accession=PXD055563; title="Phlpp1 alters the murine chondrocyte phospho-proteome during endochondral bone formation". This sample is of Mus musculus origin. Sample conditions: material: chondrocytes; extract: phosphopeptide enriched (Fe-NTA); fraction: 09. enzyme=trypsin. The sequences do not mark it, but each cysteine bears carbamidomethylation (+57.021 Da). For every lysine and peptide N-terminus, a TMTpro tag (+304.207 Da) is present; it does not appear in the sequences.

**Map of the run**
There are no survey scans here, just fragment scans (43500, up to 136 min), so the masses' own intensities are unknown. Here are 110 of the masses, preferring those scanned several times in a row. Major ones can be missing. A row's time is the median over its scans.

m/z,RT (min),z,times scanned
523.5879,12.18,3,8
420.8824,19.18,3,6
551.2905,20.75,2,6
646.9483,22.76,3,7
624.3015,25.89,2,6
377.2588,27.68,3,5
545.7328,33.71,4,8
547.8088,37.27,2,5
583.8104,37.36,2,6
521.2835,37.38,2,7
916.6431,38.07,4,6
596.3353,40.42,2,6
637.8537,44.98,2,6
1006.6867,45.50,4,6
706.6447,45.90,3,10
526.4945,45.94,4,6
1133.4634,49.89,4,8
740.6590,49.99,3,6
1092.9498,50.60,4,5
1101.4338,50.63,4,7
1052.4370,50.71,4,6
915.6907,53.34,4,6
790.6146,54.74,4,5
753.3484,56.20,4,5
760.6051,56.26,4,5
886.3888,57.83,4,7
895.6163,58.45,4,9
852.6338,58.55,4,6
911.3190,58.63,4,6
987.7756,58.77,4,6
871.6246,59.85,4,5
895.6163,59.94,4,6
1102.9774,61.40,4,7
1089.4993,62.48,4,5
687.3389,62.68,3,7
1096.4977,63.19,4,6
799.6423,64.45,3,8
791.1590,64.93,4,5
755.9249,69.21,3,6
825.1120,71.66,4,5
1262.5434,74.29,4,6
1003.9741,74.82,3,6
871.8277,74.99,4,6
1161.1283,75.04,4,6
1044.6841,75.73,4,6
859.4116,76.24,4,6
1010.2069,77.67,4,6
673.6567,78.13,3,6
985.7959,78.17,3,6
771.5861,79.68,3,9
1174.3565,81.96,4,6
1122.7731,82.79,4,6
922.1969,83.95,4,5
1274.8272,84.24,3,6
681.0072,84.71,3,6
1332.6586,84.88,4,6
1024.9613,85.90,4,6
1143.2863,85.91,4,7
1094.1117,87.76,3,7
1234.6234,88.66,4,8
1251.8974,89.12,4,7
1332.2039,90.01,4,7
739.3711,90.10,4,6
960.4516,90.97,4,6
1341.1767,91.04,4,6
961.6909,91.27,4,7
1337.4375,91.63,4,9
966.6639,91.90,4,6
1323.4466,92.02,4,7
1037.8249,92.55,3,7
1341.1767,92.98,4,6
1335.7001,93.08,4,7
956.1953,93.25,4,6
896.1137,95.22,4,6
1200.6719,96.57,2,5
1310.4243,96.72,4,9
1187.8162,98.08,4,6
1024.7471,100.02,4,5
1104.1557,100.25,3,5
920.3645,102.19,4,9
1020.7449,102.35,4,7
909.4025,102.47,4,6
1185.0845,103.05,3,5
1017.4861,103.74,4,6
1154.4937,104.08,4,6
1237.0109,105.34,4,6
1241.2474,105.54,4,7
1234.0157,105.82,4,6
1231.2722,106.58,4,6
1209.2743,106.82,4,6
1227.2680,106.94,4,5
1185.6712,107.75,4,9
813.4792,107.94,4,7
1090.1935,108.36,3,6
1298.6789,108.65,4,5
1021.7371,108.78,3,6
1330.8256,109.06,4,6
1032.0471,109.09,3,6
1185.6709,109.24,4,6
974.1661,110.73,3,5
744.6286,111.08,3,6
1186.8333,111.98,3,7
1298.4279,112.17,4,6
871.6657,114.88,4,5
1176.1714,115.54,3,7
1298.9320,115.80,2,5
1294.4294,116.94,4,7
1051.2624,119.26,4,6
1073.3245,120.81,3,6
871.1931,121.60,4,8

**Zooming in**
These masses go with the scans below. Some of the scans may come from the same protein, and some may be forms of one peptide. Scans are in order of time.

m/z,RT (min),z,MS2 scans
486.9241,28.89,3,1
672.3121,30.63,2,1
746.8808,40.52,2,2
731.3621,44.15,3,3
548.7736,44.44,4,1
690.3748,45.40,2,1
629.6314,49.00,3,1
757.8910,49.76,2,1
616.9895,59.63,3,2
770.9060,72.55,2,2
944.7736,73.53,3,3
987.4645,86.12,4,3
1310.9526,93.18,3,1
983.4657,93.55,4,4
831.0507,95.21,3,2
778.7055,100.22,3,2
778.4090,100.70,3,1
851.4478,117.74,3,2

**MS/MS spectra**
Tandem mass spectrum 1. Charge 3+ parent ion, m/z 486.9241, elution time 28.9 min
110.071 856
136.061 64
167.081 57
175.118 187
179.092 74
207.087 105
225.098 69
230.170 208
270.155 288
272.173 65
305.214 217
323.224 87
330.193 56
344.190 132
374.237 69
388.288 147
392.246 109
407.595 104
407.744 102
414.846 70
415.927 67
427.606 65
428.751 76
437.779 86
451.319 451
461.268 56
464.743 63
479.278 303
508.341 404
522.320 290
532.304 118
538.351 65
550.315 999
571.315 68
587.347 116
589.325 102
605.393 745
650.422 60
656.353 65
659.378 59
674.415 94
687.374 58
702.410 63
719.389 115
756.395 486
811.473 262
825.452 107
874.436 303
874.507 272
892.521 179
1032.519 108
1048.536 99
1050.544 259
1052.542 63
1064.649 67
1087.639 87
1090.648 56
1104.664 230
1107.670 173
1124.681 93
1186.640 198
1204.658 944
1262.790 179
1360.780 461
Peptide candidates:
1. SSAHS(ph)PGK [high, 99%]
Protein: Trinucleotide repeat-containing gene 18 protein (Tnrc18, Q80WC3)
Fragment annotation: 451.319 = y1, 508.341 = y2, 605.393 = y3, 392.246 = b1, 479.278 = b2, 550.315 = b3, 687.374 = b4, 344.190 = b4++, 674.415 = y4-H3PO4, 811.473 = y5-H3PO4, 461.268 = b2-H2O, 532.304 = b3-H2O, 756.395 = b5-H3PO4, 522.320 = a3, 659.378 = a4, 110.071 = imm(H), 305.214 = intact tag

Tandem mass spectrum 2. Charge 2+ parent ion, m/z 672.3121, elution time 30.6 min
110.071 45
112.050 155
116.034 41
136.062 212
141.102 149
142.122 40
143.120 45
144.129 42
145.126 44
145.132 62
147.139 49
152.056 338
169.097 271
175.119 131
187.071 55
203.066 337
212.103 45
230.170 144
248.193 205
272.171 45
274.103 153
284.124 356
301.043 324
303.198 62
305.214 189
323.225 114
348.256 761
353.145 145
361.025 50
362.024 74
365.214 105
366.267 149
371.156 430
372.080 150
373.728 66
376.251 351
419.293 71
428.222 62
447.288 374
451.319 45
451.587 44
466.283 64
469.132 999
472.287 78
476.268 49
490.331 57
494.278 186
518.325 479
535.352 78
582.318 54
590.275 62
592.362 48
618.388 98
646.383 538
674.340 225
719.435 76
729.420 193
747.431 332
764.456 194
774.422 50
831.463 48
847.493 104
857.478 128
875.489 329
Peptide candidates:
1. AAAQTQPADS(ph) [high, 99%]
Protein: Nucleolar and coiled-body phosphoprotein 1 (Nolc1, E9Q5C9)
Fragment annotation: 301.043 = y2, 372.080 = y3, 469.132 = y4, 376.251 = b1, 447.288 = b2, 518.325 = b3, 646.383 = b4, 747.431 = b5, 875.489 = b6, 203.066 = y2-H3PO4, 274.103 = y3-H3PO4, 371.156 = y4-H3PO4, 729.420 = b5-H2O, 857.478 = b6-H2O, 348.256 = a1, 419.293 = a2, 490.331 = a3, 618.388 = a4, 719.435 = a5, 847.493 = a6, 141.102 = internal-PA-CO, 169.097 = internal-PA, 187.071 = internal-AD, 284.124 = internal-PAD, 305.214 = intact tag

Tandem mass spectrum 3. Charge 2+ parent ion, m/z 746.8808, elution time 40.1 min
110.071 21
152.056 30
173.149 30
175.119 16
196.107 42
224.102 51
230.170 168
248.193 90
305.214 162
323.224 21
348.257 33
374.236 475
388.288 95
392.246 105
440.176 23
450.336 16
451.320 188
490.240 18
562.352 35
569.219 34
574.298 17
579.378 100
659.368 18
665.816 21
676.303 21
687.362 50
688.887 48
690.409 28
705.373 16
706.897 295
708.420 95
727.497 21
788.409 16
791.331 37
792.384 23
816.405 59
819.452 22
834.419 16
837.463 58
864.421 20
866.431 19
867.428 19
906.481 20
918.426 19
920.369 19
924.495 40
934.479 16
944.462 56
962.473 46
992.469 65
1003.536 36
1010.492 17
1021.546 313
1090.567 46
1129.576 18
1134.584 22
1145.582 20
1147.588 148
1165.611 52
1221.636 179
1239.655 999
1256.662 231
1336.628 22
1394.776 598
Peptide candidates:
1. S(ph)PSEEQK [high, 99%]
Protein: Corepressor interacting with RBPJ 1 (Cir1, Q9DA19)
Fragment annotation: 451.320 = y1, 579.378 = y2, 708.420 = y3, 837.463 = y4, 924.495 = y5, 1021.546 = y6, 562.352 = y2-NH3, 690.409 = y3-H2O, 819.452 = y4-H2O, 906.481 = y5-H2O, 1003.536 = y6-H2O, 687.362 = b4-H3PO4, 816.405 = b5-H3PO4, 944.462 = b6-H3PO4, 305.214 = intact tag

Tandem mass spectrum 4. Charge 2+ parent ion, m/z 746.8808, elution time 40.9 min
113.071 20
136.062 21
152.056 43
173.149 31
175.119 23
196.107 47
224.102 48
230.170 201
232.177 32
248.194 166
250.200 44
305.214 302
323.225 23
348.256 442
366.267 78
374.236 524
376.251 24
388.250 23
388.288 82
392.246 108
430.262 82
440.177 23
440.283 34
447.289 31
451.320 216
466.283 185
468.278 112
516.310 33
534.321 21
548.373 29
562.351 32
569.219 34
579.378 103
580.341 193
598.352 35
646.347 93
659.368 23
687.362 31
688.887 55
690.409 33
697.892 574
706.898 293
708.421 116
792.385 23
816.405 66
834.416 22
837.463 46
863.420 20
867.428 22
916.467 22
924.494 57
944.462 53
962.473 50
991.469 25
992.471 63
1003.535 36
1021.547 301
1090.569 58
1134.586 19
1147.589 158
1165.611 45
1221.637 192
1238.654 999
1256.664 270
The same precursor as scan 3. The peaks in common include scan 3's y1, y2, y3, y4, y5 and y6.
Peptide candidates:
1. S(ph)PSEEQK [high, 99%]
Protein: Corepressor interacting with RBPJ 1 (Cir1, Q9DA19)
Fragment annotation: 451.320 = y1, 579.378 = y2, 708.421 = y3, 837.463 = y4, 924.494 = y5, 1021.547 = y6, 562.351 = y2-NH3, 690.409 = y3-H2O, 1003.535 = y6-H2O, 687.362 = b4-H3PO4, 816.405 = b5-H3PO4, 944.462 = b6-H3PO4, 697.892 = parent-H3PO4++, 305.214 = intact tag

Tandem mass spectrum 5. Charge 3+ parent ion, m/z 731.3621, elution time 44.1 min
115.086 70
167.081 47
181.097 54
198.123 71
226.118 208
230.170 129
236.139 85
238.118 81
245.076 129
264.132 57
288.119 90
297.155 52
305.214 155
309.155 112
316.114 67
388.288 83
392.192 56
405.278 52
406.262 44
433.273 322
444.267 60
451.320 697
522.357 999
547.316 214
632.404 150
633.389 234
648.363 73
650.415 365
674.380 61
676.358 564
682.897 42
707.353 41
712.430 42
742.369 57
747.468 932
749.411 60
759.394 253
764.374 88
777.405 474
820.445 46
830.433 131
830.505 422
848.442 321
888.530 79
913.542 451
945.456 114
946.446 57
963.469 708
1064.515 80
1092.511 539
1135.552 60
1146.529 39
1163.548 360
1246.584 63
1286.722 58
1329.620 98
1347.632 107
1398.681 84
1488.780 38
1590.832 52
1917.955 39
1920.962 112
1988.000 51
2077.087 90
Peptide candidates:
1. QNETADEATT(ph)PQAK [fairly high, 90%]
2. QNETADEAT(ph)TPQAK [very low, 5%]
Protein: Nucleolar and coiled-body phosphoprotein 1 (Nolc1, E9Q5C9)
Fragment annotation for the first candidate: 451.320 = y1, 522.357 = y2, 650.415 = y3, 747.468 = y4, 433.273 = b1, 547.316 = b2, 676.358 = b3, 777.405 = b4, 848.442 = b5, 963.469 = b6, 1092.511 = b7, 1163.548 = b8, 632.404 = y3-H2O, 633.389 = y3-NH3, 830.505 = y5-H3PO4, 759.394 = b4-H2O, 830.433 = b5-H2O, 945.456 = b6-H2O, 946.446 = b6-NH3, 1146.529 = b8-NH3, 1246.584 = b9-H2O, 1347.632 = b10-H3PO4, 405.278 = a1, 648.363 = a3, 749.411 = a4, 820.445 = a5, 1064.515 = a7, 1135.552 = a8, 198.123 = internal-PQ-CO, 226.118 = internal-PQ, 245.076 = internal-DE, 288.119 = internal-TAD, 297.155 = internal-PQA, 316.114 = internal-ADE, 305.214 = intact tag

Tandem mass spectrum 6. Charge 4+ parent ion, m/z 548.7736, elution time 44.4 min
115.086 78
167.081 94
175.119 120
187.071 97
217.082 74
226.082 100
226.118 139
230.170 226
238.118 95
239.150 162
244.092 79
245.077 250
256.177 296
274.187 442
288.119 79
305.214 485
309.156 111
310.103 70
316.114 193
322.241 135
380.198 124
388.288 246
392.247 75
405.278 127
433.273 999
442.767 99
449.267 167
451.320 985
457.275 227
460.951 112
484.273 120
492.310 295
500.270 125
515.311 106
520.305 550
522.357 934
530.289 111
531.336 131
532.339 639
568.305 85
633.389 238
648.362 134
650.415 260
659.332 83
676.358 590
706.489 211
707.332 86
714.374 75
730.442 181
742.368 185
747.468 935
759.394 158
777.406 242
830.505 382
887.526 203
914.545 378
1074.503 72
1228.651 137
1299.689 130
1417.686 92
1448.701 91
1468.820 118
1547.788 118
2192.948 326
The same neutral mass as scan 5, at another charge and at about the same time. The peaks in common include scan 5's b1, b3, b4, y1, y2, y3 and y4.
Peptide candidates:
1. QNETADEATT(ph)PQAK [medium, 70%]
2. QNETADEAT(ph)TPQAK [very low, 15%]
3. QNET(ph)ADEATTPQAK [very low, 10%]
Protein: Nucleolar and coiled-body phosphoprotein 1 (Nolc1, E9Q5C9)
Fragment annotation for the first candidate: 451.320 = y1, 522.357 = y2, 650.415 = y3, 747.468 = y4, 433.273 = b1, 676.358 = b3, 777.406 = b4, 633.389 = y3-NH3, 730.442 = y4-NH3, 830.505 = y5-H3PO4, 1547.788 = y12-H3PO4, 530.289 = b2-NH3, 659.332 = b3-NH3, 759.394 = b4-H2O, 1074.503 = b7-H2O, 405.278 = a1, 648.362 = a3, 187.071 = internal-AD, 217.082 = internal-DE-CO, 226.082 = internal-NE-H2O, 226.118 = internal-PQ, 244.092 = internal-NE, 245.077 = internal-DE, 288.119 = internal-TAD, 316.114 = internal-ADE, 305.214 = intact tag

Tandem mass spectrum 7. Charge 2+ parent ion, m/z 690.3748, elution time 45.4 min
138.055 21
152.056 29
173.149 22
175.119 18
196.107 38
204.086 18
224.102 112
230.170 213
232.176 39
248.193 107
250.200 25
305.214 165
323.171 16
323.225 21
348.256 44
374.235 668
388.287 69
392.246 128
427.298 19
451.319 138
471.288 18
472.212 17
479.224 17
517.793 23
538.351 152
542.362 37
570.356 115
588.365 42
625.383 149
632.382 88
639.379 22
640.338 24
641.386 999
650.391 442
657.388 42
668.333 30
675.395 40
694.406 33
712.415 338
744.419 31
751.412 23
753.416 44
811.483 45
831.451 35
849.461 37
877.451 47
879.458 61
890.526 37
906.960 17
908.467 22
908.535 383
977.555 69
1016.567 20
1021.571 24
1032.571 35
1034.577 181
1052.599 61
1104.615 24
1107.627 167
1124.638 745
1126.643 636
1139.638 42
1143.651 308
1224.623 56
Peptide candidates:
1. S(ph)PVSSSK [high, 99%]
Protein: Nuclear receptor coactivator 6 (Ncoa6, Q9JL19)
Fragment annotation: 451.319 = y1, 538.351 = y2, 625.383 = y3, 712.415 = y4, 811.483 = y5, 908.535 = y6, 472.212 = b1, 668.333 = b3, 694.406 = y4-H2O, 890.526 = y6-H2O, 471.288 = b2-H3PO4, 570.356 = b3-H3PO4, 657.388 = b4-H3PO4, 744.419 = b5-H3PO4, 831.451 = b6-H3PO4, 640.338 = a3, 641.386 = parent-H3PO4++, 305.214 = intact tag

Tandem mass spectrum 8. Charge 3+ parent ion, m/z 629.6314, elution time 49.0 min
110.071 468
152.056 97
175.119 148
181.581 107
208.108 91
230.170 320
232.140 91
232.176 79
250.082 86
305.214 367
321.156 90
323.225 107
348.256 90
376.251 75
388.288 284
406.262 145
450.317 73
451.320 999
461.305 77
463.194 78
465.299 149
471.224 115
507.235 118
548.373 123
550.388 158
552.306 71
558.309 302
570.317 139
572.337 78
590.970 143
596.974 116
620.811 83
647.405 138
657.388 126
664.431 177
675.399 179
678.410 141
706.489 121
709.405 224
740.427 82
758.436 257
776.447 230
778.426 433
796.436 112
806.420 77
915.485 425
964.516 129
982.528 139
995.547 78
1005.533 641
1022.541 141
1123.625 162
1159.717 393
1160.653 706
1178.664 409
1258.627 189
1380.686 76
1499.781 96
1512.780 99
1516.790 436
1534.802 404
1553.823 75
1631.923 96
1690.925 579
Peptide candidates:
1. TS(ph)SLTHS(ph)EEK [low, 60%]
2. TSS(ph)LTHS(ph)EEK [very low, 35%]
Protein: Ran-binding protein 3 (Ranbp3, Q9CT10)
Fragment annotation for the first candidate: 451.320 = y1, 709.405 = y3, 507.235 = y5++, 406.262 = b1, 778.426 = y4-H3PO4, 915.485 = y5-H3PO4, 675.399 = b4-H3PO4, 776.447 = b5-H3PO4, 596.974 = parent-H3PO4+++, 110.071 = imm(H), 305.214 = intact tag

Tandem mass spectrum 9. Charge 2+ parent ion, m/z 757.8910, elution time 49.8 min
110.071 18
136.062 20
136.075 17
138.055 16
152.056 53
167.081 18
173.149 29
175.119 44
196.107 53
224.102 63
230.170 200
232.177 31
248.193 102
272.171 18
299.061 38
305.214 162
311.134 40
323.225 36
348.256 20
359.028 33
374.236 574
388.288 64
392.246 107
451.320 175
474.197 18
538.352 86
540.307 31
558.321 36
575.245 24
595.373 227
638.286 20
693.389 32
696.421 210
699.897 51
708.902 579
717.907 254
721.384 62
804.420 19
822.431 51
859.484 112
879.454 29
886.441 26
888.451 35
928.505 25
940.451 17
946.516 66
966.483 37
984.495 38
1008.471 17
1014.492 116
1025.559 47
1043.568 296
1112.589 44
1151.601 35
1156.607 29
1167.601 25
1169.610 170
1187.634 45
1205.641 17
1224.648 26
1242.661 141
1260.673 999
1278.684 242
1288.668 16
Peptide candidates:
1. S(ph)PSYTGSK [high, 99%]
Protein: Palmitoyltransferase ZDHHC8 (Zdhhc8, Q5Y5T5)
Fragment annotation: 451.320 = y1, 538.352 = y2, 595.373 = y3, 696.421 = y4, 859.484 = y5, 946.516 = y6, 1043.568 = y7, 928.505 = y6-H2O, 1025.559 = y7-H2O, 558.321 = b3-H3PO4, 638.286 = b3-H2O, 721.384 = b4-H3PO4, 822.431 = b5-H3PO4, 879.454 = b6-H3PO4, 966.483 = b7-H3PO4, 708.902 = parent-H3PO4++, 136.075 = imm(Y), 305.214 = intact tag

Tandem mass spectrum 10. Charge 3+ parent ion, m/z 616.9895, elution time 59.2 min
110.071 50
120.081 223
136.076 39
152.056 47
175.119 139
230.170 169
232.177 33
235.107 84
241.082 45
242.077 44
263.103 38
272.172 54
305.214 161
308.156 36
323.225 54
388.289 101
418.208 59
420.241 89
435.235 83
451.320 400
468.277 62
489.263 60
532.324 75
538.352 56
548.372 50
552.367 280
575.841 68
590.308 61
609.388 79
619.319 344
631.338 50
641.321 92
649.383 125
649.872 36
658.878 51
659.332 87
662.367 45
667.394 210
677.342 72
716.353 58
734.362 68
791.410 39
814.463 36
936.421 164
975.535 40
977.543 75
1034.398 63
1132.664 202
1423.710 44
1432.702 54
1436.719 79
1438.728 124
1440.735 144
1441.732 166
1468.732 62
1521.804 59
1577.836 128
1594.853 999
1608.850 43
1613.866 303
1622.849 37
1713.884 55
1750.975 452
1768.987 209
Peptide candidates:
1. YYKS(ph)PSPYR [medium, 80%]
2. YYKSPS(ph)PYR [very low, 5%]
Protein: Arginine/serine-rich protein 1 (Rsrp1, Q3UC65)
Fragment annotation for the first candidate: 175.119 = y1, 435.235 = y3, 619.319 = y5, 468.277 = b1, 631.338 = b2, 532.324 = b3++, 418.208 = y3-NH3, 1132.664 = b4-H3PO4, 658.878 = b6-H3PO4++, 136.076 = imm(Y), 305.214 = intact tag

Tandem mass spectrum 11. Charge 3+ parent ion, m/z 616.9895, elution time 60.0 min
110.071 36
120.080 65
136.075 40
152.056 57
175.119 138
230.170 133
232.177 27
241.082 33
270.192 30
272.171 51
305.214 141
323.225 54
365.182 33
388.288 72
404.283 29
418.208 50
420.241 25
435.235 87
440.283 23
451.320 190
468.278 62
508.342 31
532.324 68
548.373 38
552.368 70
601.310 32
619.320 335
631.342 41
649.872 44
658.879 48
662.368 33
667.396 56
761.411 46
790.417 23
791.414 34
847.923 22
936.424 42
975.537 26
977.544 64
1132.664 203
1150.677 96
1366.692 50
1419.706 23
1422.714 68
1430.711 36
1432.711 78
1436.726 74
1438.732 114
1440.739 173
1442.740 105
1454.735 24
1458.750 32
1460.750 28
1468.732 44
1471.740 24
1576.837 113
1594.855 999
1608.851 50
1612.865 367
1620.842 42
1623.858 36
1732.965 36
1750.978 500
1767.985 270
Peptide candidates:
1. YYKS(ph)PSPYR [fairly high, 90%]
2. YYKSPS(ph)PYR [very low, 5%]
Protein: Arginine/serine-rich protein 1 (Rsrp1, Q3UC65)
Fragment annotation for the first candidate: 175.119 = y1, 435.235 = y3, 619.320 = y5, 468.278 = b1, 631.342 = b2, 532.324 = b3++, 418.208 = y3-NH3, 601.310 = y5-H2O, 1132.664 = b4-H3PO4, 658.879 = b6-H3PO4++, 440.283 = a1, 136.075 = imm(Y), 305.214 = intact tag

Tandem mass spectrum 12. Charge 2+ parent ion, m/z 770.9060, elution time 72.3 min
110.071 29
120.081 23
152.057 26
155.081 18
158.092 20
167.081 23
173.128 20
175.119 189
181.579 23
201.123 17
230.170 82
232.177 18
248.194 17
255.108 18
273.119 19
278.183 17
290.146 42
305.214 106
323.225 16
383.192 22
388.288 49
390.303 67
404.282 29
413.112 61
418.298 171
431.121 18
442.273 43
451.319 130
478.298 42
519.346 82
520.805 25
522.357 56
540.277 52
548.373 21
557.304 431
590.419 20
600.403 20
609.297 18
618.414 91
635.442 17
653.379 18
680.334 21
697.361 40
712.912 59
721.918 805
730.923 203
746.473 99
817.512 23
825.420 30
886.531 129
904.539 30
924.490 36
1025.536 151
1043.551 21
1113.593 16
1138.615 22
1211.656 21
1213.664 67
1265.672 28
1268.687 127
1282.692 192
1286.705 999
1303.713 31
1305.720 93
Peptide candidates:
1. ITVQAS(ph)PGLDR [high, 99%]
Protein: Mitogen-activated protein kinase kinase kinase 11 (Map3k11, Q80XI6)
Fragment annotation: 175.119 = y1, 290.146 = y2, 557.304 = y5, 418.298 = b1, 519.346 = b2, 618.414 = b3, 746.473 = b4, 817.512 = b5, 158.092 = y1-NH3, 273.119 = y2-NH3, 540.277 = y5-NH3, 697.361 = y7-H3PO4, 825.420 = y8-H3PO4, 924.490 = y9-H3PO4, 1025.536 = y10-H3PO4, 600.403 = b3-H2O, 886.531 = b6-H3PO4, 390.303 = a1, 590.419 = a3, 721.918 = parent-H3PO4++, 155.081 = internal-PG, 173.128 = internal-TV-CO, 201.123 = internal-TV, 383.192 = internal-PGLD, 305.214 = intact tag

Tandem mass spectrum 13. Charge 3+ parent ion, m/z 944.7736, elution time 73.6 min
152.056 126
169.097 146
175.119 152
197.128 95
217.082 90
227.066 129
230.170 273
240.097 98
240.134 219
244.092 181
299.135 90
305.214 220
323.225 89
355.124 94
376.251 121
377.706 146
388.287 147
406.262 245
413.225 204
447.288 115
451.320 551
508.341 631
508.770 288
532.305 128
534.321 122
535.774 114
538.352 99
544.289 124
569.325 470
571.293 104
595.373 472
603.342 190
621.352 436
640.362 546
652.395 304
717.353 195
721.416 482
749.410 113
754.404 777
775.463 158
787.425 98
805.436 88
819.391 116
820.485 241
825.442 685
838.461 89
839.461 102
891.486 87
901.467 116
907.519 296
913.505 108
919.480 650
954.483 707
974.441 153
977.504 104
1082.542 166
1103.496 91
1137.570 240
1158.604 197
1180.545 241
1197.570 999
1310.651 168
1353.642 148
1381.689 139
Peptide candidates:
1. TYANAEQDLASEDDSVS(ph)GSGK [high, 99%]
Protein: Multidrug resistance-associated protein 1 (Abcc1, O35379)
Fragment annotation: 451.320 = y1, 508.341 = y2, 595.373 = y3, 652.395 = y4, 819.391 = y5, 406.262 = b1, 569.325 = b2, 640.362 = b3, 754.404 = b4, 825.442 = b5, 954.483 = b6, 1082.542 = b7, 1197.570 = b8, 1310.651 = b9, 1381.689 = b10, 721.416 = y5-H3PO4, 820.485 = y6-H3PO4, 907.519 = y7-H3PO4, 1103.496 = y8-NH3, 1137.570 = y9-H3PO4, 1353.642 = y11-H3PO4, 1180.545 = b8-NH3, 217.082 = internal-SE, 244.092 = internal-QD, 305.214 = intact tag

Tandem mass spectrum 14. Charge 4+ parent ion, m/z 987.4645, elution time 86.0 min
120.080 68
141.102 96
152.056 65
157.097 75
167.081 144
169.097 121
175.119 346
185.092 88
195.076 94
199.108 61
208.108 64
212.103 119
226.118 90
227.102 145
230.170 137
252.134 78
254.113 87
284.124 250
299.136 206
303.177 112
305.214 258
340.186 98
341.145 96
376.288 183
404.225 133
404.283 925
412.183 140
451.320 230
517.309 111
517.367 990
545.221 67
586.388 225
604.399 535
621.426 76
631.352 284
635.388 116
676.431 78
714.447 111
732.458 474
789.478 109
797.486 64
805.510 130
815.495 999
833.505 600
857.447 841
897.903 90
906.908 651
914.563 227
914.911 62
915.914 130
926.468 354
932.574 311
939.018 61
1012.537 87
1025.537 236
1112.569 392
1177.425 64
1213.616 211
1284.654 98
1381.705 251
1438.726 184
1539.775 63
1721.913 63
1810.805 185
Peptide candidates:
1. VLSQTVPSSGTNGVSM(ox)PADCTGPATSVS(ph)PENLTQR selected as M+1 [high, 99%]
Protein: Ran-binding protein 3 (Ranbp3, Q9CT10)
Fragment annotation: 175.119 = y1, 303.177 = y2, 404.225 = y3, 517.309 = y4, 631.352 = y5, 857.447 = y7, 404.283 = b1, 517.367 = b2, 604.399 = b3, 732.458 = b4, 833.505 = b5, 932.574 = b6, 926.468 = y8-H3PO4, 1025.537 = y9-H3PO4, 1112.569 = y10-H3PO4, 1213.616 = y11-H3PO4, 1284.654 = y12-H3PO4, 1381.705 = y13-H3PO4, 1438.726 = y14-H3PO4, 1539.775 = y15-H3PO4, 586.388 = b3-H2O, 714.447 = b4-H2O, 815.495 = b5-H2O, 914.563 = b6-H2O, 376.288 = a1, 805.510 = a5, 141.102 = internal-PA-CO, 157.097 = internal-GV, 167.081 = internal-PS-H2O, 169.097 = internal-PA, 185.092 = internal-PS, 199.108 = internal-PE-CO, 226.118 = internal-GPA, 227.102 = internal-PE, 284.124 = internal-PAD, 341.145 = internal-PEN, 305.214 = intact tag

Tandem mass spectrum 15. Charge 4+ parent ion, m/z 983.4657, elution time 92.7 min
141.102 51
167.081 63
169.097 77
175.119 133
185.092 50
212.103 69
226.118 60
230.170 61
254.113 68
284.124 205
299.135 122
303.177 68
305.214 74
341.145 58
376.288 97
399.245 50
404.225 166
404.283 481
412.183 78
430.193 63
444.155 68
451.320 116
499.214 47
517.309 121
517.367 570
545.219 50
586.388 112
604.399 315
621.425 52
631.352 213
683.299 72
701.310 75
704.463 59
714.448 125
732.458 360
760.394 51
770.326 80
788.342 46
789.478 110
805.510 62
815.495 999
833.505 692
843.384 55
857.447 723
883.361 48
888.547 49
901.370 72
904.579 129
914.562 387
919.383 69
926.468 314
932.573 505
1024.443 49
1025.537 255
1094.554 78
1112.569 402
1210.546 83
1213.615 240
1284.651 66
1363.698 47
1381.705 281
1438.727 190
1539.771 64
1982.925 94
Peptide candidates:
1. VLSQTVPSSGTN(deam)GVSMPADCTGPATSVS(ph)PENLTQR [fairly high, 90%]
Protein: Ran-binding protein 3 (Ranbp3, Q9CT10)
Fragment annotation: 175.119 = y1, 303.177 = y2, 404.225 = y3, 517.309 = y4, 631.352 = y5, 760.394 = y6, 857.447 = y7, 1024.443 = y8, 1210.546 = y10, 404.283 = b1, 517.367 = b2, 604.399 = b3, 732.458 = b4, 833.505 = b5, 932.573 = b6, 926.468 = y8-H3PO4, 1025.537 = y9-H3PO4, 1112.569 = y10-H3PO4, 1213.615 = y11-H3PO4, 1284.651 = y12-H3PO4, 683.299 = y12-NH3++, 1381.705 = y13-H3PO4, 1438.727 = y14-H3PO4, 1539.771 = y15-H3PO4, 1982.925 = y19-H3PO4, 586.388 = b3-H2O, 714.448 = b4-H2O, 815.495 = b5-H2O, 914.562 = b6-H2O, 376.288 = a1, 704.463 = a4, 805.510 = a5, 904.579 = a6, 141.102 = internal-PA-CO, 167.081 = internal-PS-H2O, 169.097 = internal-PA, 185.092 = internal-PS, 226.118 = internal-GPA, 284.124 = internal-PAD, 341.145 = internal-PEN, 430.193 = internal-PSSGT, 444.155 = internal-PADC, 545.219 = internal-PSSGTN(deam), 305.214 = intact tag

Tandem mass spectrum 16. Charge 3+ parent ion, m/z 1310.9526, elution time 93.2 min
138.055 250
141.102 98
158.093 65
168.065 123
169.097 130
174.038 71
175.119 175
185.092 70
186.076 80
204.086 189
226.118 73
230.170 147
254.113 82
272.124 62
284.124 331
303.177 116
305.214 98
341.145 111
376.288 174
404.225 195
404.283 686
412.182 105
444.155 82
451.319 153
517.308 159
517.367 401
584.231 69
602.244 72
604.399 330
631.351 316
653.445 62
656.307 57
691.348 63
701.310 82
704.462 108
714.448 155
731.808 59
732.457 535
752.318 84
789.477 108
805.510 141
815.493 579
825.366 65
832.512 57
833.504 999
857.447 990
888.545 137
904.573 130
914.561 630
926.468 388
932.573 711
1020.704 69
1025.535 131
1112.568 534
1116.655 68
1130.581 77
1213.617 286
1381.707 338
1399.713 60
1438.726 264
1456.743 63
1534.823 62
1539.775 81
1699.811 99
Peptide candidates:
1. VLSQTVPSSGTNGVSMPADCTGPATSVS(ph)PENLTQR selected as M+1 [high, 99%]
Protein: Ran-binding protein 3 (Ranbp3, Q9CT10)
Fragment annotation: 175.119 = y1, 303.177 = y2, 404.225 = y3, 517.308 = y4, 631.351 = y5, 857.447 = y7, 404.283 = b1, 517.367 = b2, 604.399 = b3, 732.457 = b4, 833.504 = b5, 932.573 = b6, 1116.655 = b8, 158.093 = y1-NH3, 926.468 = y8-H3PO4, 1025.535 = y9-H3PO4, 1112.568 = y10-H3PO4, 1213.617 = y11-H3PO4, 1381.707 = y13-H3PO4, 1438.726 = y14-H3PO4, 1539.775 = y15-H3PO4, 1699.811 = y16-H3PO4, 714.448 = b4-H2O, 815.493 = b5-H2O, 914.561 = b6-H2O, 376.288 = a1, 704.462 = a4, 805.510 = a5, 904.573 = a6, 141.102 = internal-PA-CO, 169.097 = internal-PA, 185.092 = internal-PS, 226.118 = internal-GPA, 254.113 = internal-PSS-H2O, 272.124 = internal-PSS, 284.124 = internal-PAD, 341.145 = internal-PEN, 444.155 = internal-PADC, 305.214 = intact tag

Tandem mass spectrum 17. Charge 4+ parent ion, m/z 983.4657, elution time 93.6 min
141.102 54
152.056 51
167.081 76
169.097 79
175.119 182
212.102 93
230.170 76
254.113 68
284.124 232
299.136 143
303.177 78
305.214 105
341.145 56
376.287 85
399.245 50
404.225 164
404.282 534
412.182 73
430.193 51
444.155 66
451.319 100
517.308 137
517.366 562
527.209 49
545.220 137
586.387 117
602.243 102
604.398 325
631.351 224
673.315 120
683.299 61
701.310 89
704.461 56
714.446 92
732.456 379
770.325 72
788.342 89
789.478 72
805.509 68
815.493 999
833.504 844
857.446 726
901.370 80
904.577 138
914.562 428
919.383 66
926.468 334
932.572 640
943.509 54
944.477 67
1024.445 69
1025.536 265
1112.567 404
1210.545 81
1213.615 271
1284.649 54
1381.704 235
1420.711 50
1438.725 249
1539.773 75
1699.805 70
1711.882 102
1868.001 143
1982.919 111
Same precursor as scan 15. The peaks in common include scan 15's y1, y2, y3, y4, y5, y7, y8 and y10.
Peptide candidates:
1. VLSQTVPSSGTN(deam)GVSMPADCTGPATSVS(ph)PENLTQR [fairly high, 90%]
Protein: Ran-binding protein 3 (Ranbp3, Q9CT10)
Fragment annotation: 175.119 = y1, 303.177 = y2, 404.225 = y3, 517.308 = y4, 631.351 = y5, 857.446 = y7, 1024.445 = y8, 1210.545 = y10, 404.282 = b1, 517.366 = b2, 604.398 = b3, 732.456 = b4, 833.504 = b5, 932.572 = b6, 926.468 = y8-H3PO4, 1025.536 = y9-H3PO4, 1112.567 = y10-H3PO4, 1213.615 = y11-H3PO4, 1284.649 = y12-H3PO4, 683.299 = y12-NH3++, 1381.704 = y13-H3PO4, 1438.725 = y14-H3PO4, 1539.773 = y15-H3PO4, 1699.805 = y16-H3PO4, 1982.919 = y19-H3PO4, 586.387 = b3-H2O, 714.446 = b4-H2O, 815.493 = b5-H2O, 914.562 = b6-H2O, 376.287 = a1, 704.461 = a4, 805.509 = a5, 904.577 = a6, 141.102 = internal-PA-CO, 169.097 = internal-PA, 284.124 = internal-PAD, 341.145 = internal-PEN, 430.193 = internal-PSSGT, 444.155 = internal-PADC, 545.220 = internal-PSSGTN(deam), 305.214 = intact tag

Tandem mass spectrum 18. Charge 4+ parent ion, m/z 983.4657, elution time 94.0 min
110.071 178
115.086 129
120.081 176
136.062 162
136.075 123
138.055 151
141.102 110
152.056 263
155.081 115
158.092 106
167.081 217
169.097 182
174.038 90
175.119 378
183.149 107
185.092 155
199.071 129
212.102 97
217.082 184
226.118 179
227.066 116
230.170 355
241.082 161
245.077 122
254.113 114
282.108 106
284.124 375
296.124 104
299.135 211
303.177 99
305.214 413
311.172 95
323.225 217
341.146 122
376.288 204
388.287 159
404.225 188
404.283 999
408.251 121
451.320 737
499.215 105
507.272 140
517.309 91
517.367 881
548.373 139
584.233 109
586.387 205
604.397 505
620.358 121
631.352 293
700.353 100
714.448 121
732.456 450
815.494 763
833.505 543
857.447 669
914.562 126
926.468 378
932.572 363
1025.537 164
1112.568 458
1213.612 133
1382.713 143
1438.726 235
Peptide candidates:
1. VLSQTVPSSGTNGVSMPADCTGPATSVS(ph)PENLTQR selected as M+1 [high, 99%]
Protein: Ran-binding protein 3 (Ranbp3, Q9CT10)
Fragment annotation: 175.119 = y1, 303.177 = y2, 404.225 = y3, 517.309 = y4, 631.352 = y5, 857.447 = y7, 404.283 = b1, 517.367 = b2, 604.397 = b3, 732.456 = b4, 833.505 = b5, 932.572 = b6, 158.092 = y1-NH3, 926.468 = y8-H3PO4, 1025.537 = y9-H3PO4, 1112.568 = y10-H3PO4, 1213.612 = y11-H3PO4, 1438.726 = y14-H3PO4, 586.387 = b3-H2O, 714.448 = b4-H2O, 815.494 = b5-H2O, 914.562 = b6-H2O, 376.288 = a1, 141.102 = internal-PA-CO, 155.081 = internal-GP, 167.081 = internal-PS-H2O, 169.097 = internal-PA, 185.092 = internal-PS, 226.118 = internal-GPA, 284.124 = internal-PAD, 341.146 = internal-PEN, 305.214 = intact tag

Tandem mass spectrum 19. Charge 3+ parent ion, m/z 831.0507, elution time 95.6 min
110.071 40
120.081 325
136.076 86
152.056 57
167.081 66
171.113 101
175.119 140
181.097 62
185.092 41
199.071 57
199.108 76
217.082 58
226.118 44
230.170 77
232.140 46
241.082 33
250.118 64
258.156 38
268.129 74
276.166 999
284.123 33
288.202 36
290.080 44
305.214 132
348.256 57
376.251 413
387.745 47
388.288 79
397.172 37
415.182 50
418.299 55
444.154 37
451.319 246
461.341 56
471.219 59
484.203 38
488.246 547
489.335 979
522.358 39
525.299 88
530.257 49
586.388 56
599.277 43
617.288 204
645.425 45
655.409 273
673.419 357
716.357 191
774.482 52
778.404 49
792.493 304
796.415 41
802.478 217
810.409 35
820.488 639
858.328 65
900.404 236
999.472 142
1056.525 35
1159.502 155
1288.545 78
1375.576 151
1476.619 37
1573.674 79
Peptide candidates:
1. ALPSFPTSECVS(ph)DVEPDTR [high, 99%]
Protein: ATP-dependent RNA helicase DDX54 (Ddx54, Q8K4L0)
Fragment annotation: 175.119 = y1, 276.166 = y2, 488.246 = y4, 617.288 = y5, 716.357 = y6, 376.251 = b1, 489.335 = b2, 586.388 = b3, 673.419 = b4, 820.488 = b5, 258.156 = y2-H2O, 471.219 = y4-NH3, 599.277 = y5-H2O, 900.404 = y8-H3PO4, 999.472 = y9-H3PO4, 1159.502 = y10-H3PO4, 1288.545 = y11-H3PO4, 1375.576 = y12-H3PO4, 1476.619 = y13-H3PO4, 1573.674 = y14-H3PO4, 655.409 = b4-H2O, 802.478 = b5-H2O, 348.256 = a1, 461.341 = a2, 645.425 = a4, 792.493 = a5, 167.081 = internal-PS-H2O, 171.113 = internal-PT-CO, 181.097 = internal-PT-H2O, 185.092 = internal-PS, 199.071 = internal-SE-H2O, 199.108 = internal-PT, 217.082 = internal-SE, 290.080 = internal-EC, 415.182 = internal-PTSE, 530.257 = internal-PSFPT, 120.081 = imm(F), 305.214 = intact tag

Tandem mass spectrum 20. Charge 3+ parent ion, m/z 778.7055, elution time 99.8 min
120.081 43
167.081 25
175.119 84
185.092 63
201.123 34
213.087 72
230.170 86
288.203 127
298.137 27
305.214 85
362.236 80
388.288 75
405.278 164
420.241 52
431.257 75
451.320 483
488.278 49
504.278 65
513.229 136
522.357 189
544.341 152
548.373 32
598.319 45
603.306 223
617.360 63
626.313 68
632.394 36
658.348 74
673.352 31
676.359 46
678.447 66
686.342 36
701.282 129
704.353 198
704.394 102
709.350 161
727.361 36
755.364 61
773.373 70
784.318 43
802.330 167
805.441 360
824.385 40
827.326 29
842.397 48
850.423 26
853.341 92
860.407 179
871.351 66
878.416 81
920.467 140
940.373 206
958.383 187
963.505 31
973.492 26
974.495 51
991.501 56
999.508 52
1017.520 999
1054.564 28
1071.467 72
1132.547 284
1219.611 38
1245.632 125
Peptide candidates:
1. GS(ph)GDTSSLIDPDTSLSELR [high, 99%]
Protein: Leucine-rich repeat flightless-interacting protein 2 (Lrrfip2, A0A668KLE1)
Fragment annotation: 175.119 = y1, 288.203 = y2, 504.278 = y4, 617.360 = y5, 704.394 = y6, 805.441 = y7, 920.467 = y8, 1017.520 = y9, 1132.547 = y10, 1245.632 = y11, 362.236 = b1, 701.282 = b4, 802.330 = b5, 999.508 = y9-H2O, 431.257 = b2-H3PO4, 488.278 = b3-H3PO4, 603.306 = b4-H3PO4, 704.353 = b5-H3PO4, 784.318 = b5-H2O, 871.351 = b6-H2O, 878.416 = b7-H3PO4, 958.383 = b7-H2O, 991.501 = b8-H3PO4, 1071.467 = b8-H2O, 1219.611 = b10-H3PO4, 185.092 = internal-DP-CO, 201.123 = internal-SL, 213.087 = internal-DP, 305.214 = intact tag

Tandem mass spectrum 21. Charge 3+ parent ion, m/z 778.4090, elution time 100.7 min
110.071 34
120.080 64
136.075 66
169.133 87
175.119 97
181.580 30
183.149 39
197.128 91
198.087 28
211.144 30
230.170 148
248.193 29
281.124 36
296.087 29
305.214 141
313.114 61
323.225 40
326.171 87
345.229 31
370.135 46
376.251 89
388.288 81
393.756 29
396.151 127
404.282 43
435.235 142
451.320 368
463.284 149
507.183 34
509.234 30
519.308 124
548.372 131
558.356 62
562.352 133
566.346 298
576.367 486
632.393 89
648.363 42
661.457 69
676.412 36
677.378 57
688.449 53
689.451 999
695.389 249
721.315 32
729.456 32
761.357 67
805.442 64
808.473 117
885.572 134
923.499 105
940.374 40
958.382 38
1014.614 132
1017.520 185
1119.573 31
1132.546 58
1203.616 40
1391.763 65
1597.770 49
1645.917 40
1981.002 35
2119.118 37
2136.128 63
Peptide candidates:
1. ASLLPVETS(ph)QDLEDK [medium, 70%]
2. ASLLPVET(ph)SQDLEDK [very low, 30%]
Protein: Activating transcription factor 7-interacting protein 1 (Atf7ip, Q7TT18)
Fragment annotation for the first candidate: 451.320 = y1, 566.346 = y2, 695.389 = y3, 808.473 = y4, 923.499 = y5, 376.251 = b1, 463.284 = b2, 576.367 = b3, 689.451 = b4, 885.572 = b6, 1014.614 = b7, 677.378 = y3-H2O, 558.356 = b3-H2O, 548.372 = a3, 661.457 = a4, 169.133 = internal-PV-CO, 183.149 = internal-LP-CO, 197.128 = internal-PV, 211.144 = internal-LP, 326.171 = internal-PVE, 305.214 = intact tag

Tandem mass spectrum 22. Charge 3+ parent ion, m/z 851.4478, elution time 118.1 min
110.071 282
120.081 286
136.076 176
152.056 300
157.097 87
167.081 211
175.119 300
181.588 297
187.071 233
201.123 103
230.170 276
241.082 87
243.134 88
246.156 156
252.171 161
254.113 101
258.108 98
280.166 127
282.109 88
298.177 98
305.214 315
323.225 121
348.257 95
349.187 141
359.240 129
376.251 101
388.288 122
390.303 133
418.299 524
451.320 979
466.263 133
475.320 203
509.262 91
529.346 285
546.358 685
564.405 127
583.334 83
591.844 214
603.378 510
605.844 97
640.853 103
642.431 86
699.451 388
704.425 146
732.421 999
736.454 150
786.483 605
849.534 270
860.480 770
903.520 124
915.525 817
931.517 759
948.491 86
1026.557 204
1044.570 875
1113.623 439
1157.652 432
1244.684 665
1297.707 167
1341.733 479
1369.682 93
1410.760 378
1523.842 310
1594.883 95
Peptide candidates:
1. LGAGEQALS(ph)PSLEESGLGLLAR [high, 99%]
Protein: Trinucleotide repeat-containing gene 18 protein (Tnrc18, Q80WC3)
Fragment annotation: 175.119 = y1, 246.156 = y2, 359.240 = y3, 529.346 = y5, 642.431 = y6, 699.451 = y7, 786.483 = y8, 915.525 = y9, 1044.570 = y10, 1157.652 = y11, 1244.684 = y12, 1341.733 = y13, 418.299 = b1, 475.320 = b2, 546.358 = b3, 603.378 = b4, 732.421 = b5, 860.480 = b6, 931.517 = b7, 1026.557 = y10-H2O, 1410.760 = y14-H3PO4, 1523.842 = y15-H3PO4, 1594.883 = y16-H3PO4, 1113.623 = b9-H3PO4, 1297.707 = b11-H3PO4, 390.303 = a1, 704.425 = a5, 903.520 = a7, 187.071 = internal-GE, 201.123 = internal-SL, 243.134 = internal-LE, 258.108 = internal-EQ, 280.166 = internal-PSL-H2O, 298.177 = internal-PSL, 305.214 = intact tag

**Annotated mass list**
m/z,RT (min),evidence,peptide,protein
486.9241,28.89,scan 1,SSAHS(ph)PGK,Tnrc18
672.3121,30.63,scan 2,AAAQTQPADS(ph),Nolc1
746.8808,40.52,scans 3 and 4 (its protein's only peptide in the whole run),S(ph)PSEEQK,Cir1 (rests on one peptide)
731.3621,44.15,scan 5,QNETADEATT(ph)PQAK (site uncertain),Nolc1
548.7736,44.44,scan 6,QNETADEATT(ph)PQAK (site uncertain),Nolc1
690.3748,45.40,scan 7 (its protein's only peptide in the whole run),S(ph)PVSSSK,Ncoa6 (rests on one peptide)
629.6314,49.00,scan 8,TS(ph)SLTHS(ph)EEK (site uncertain),Ranbp3
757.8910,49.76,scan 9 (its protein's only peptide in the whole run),S(ph)PSYTGSK,Zdhhc8 (rests on one peptide)
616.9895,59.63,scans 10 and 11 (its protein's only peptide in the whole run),YYKS(ph)PSPYR (site uncertain),Rsrp1 (rests on one peptide)
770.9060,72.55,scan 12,ITVQAS(ph)PGLDR,Map3k11
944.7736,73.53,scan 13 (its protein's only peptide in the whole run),TYANAEQDLASEDDSVS(ph)GSGK,Abcc1 (rests on one peptide)
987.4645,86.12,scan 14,VLSQTVPSSGTNGVSM(ox)PADCTGPATSVS(ph)PENLTQR selected as M+1,Ranbp3
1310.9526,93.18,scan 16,VLSQTVPSSGTNGVSMPADCTGPATSVS(ph)PENLTQR selected as M+1,Ranbp3
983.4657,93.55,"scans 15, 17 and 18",VLSQTVPSSGTNGVSMPADCTGPATSVS(ph)PENLTQR selected as M+1,Ranbp3
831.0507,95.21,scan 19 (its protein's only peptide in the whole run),ALPSFPTSECVS(ph)DVEPDTR,Ddx54 (rests on one peptide)
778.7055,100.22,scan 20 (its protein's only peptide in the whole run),GS(ph)GDTSSLIDPDTSLSELR,Lrrfip2 (rests on one peptide)
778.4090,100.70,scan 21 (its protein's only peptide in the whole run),ASLLPVETS(ph)QDLEDK (site uncertain),Atf7ip (rests on one peptide)
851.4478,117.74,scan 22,LGAGEQALS(ph)PSLEESGLGLLAR,Tnrc18

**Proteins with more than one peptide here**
- Scans 1 and 22: 2 peptides of Trinucleotide repeat-containing gene 18 protein (Tnrc18, Q80WC3). These scans cover residues 1781-1802 and 2618-2625 of its 2878 residues.
- Scans 2, 5 and 6: 2 peptides of Nucleolar and coiled-body phosphoprotein 1 (Nolc1, E9Q5C9). These scans cover residues 321-330 and 591-604 of its 702 residues.
- Scans 8, 14, 15, 16, 17 and 18: 2 peptides of Ran-binding protein 3 (Ranbp3, Q9CT10). These scans cover residues 56-65 and 111-145 of its 491 residues.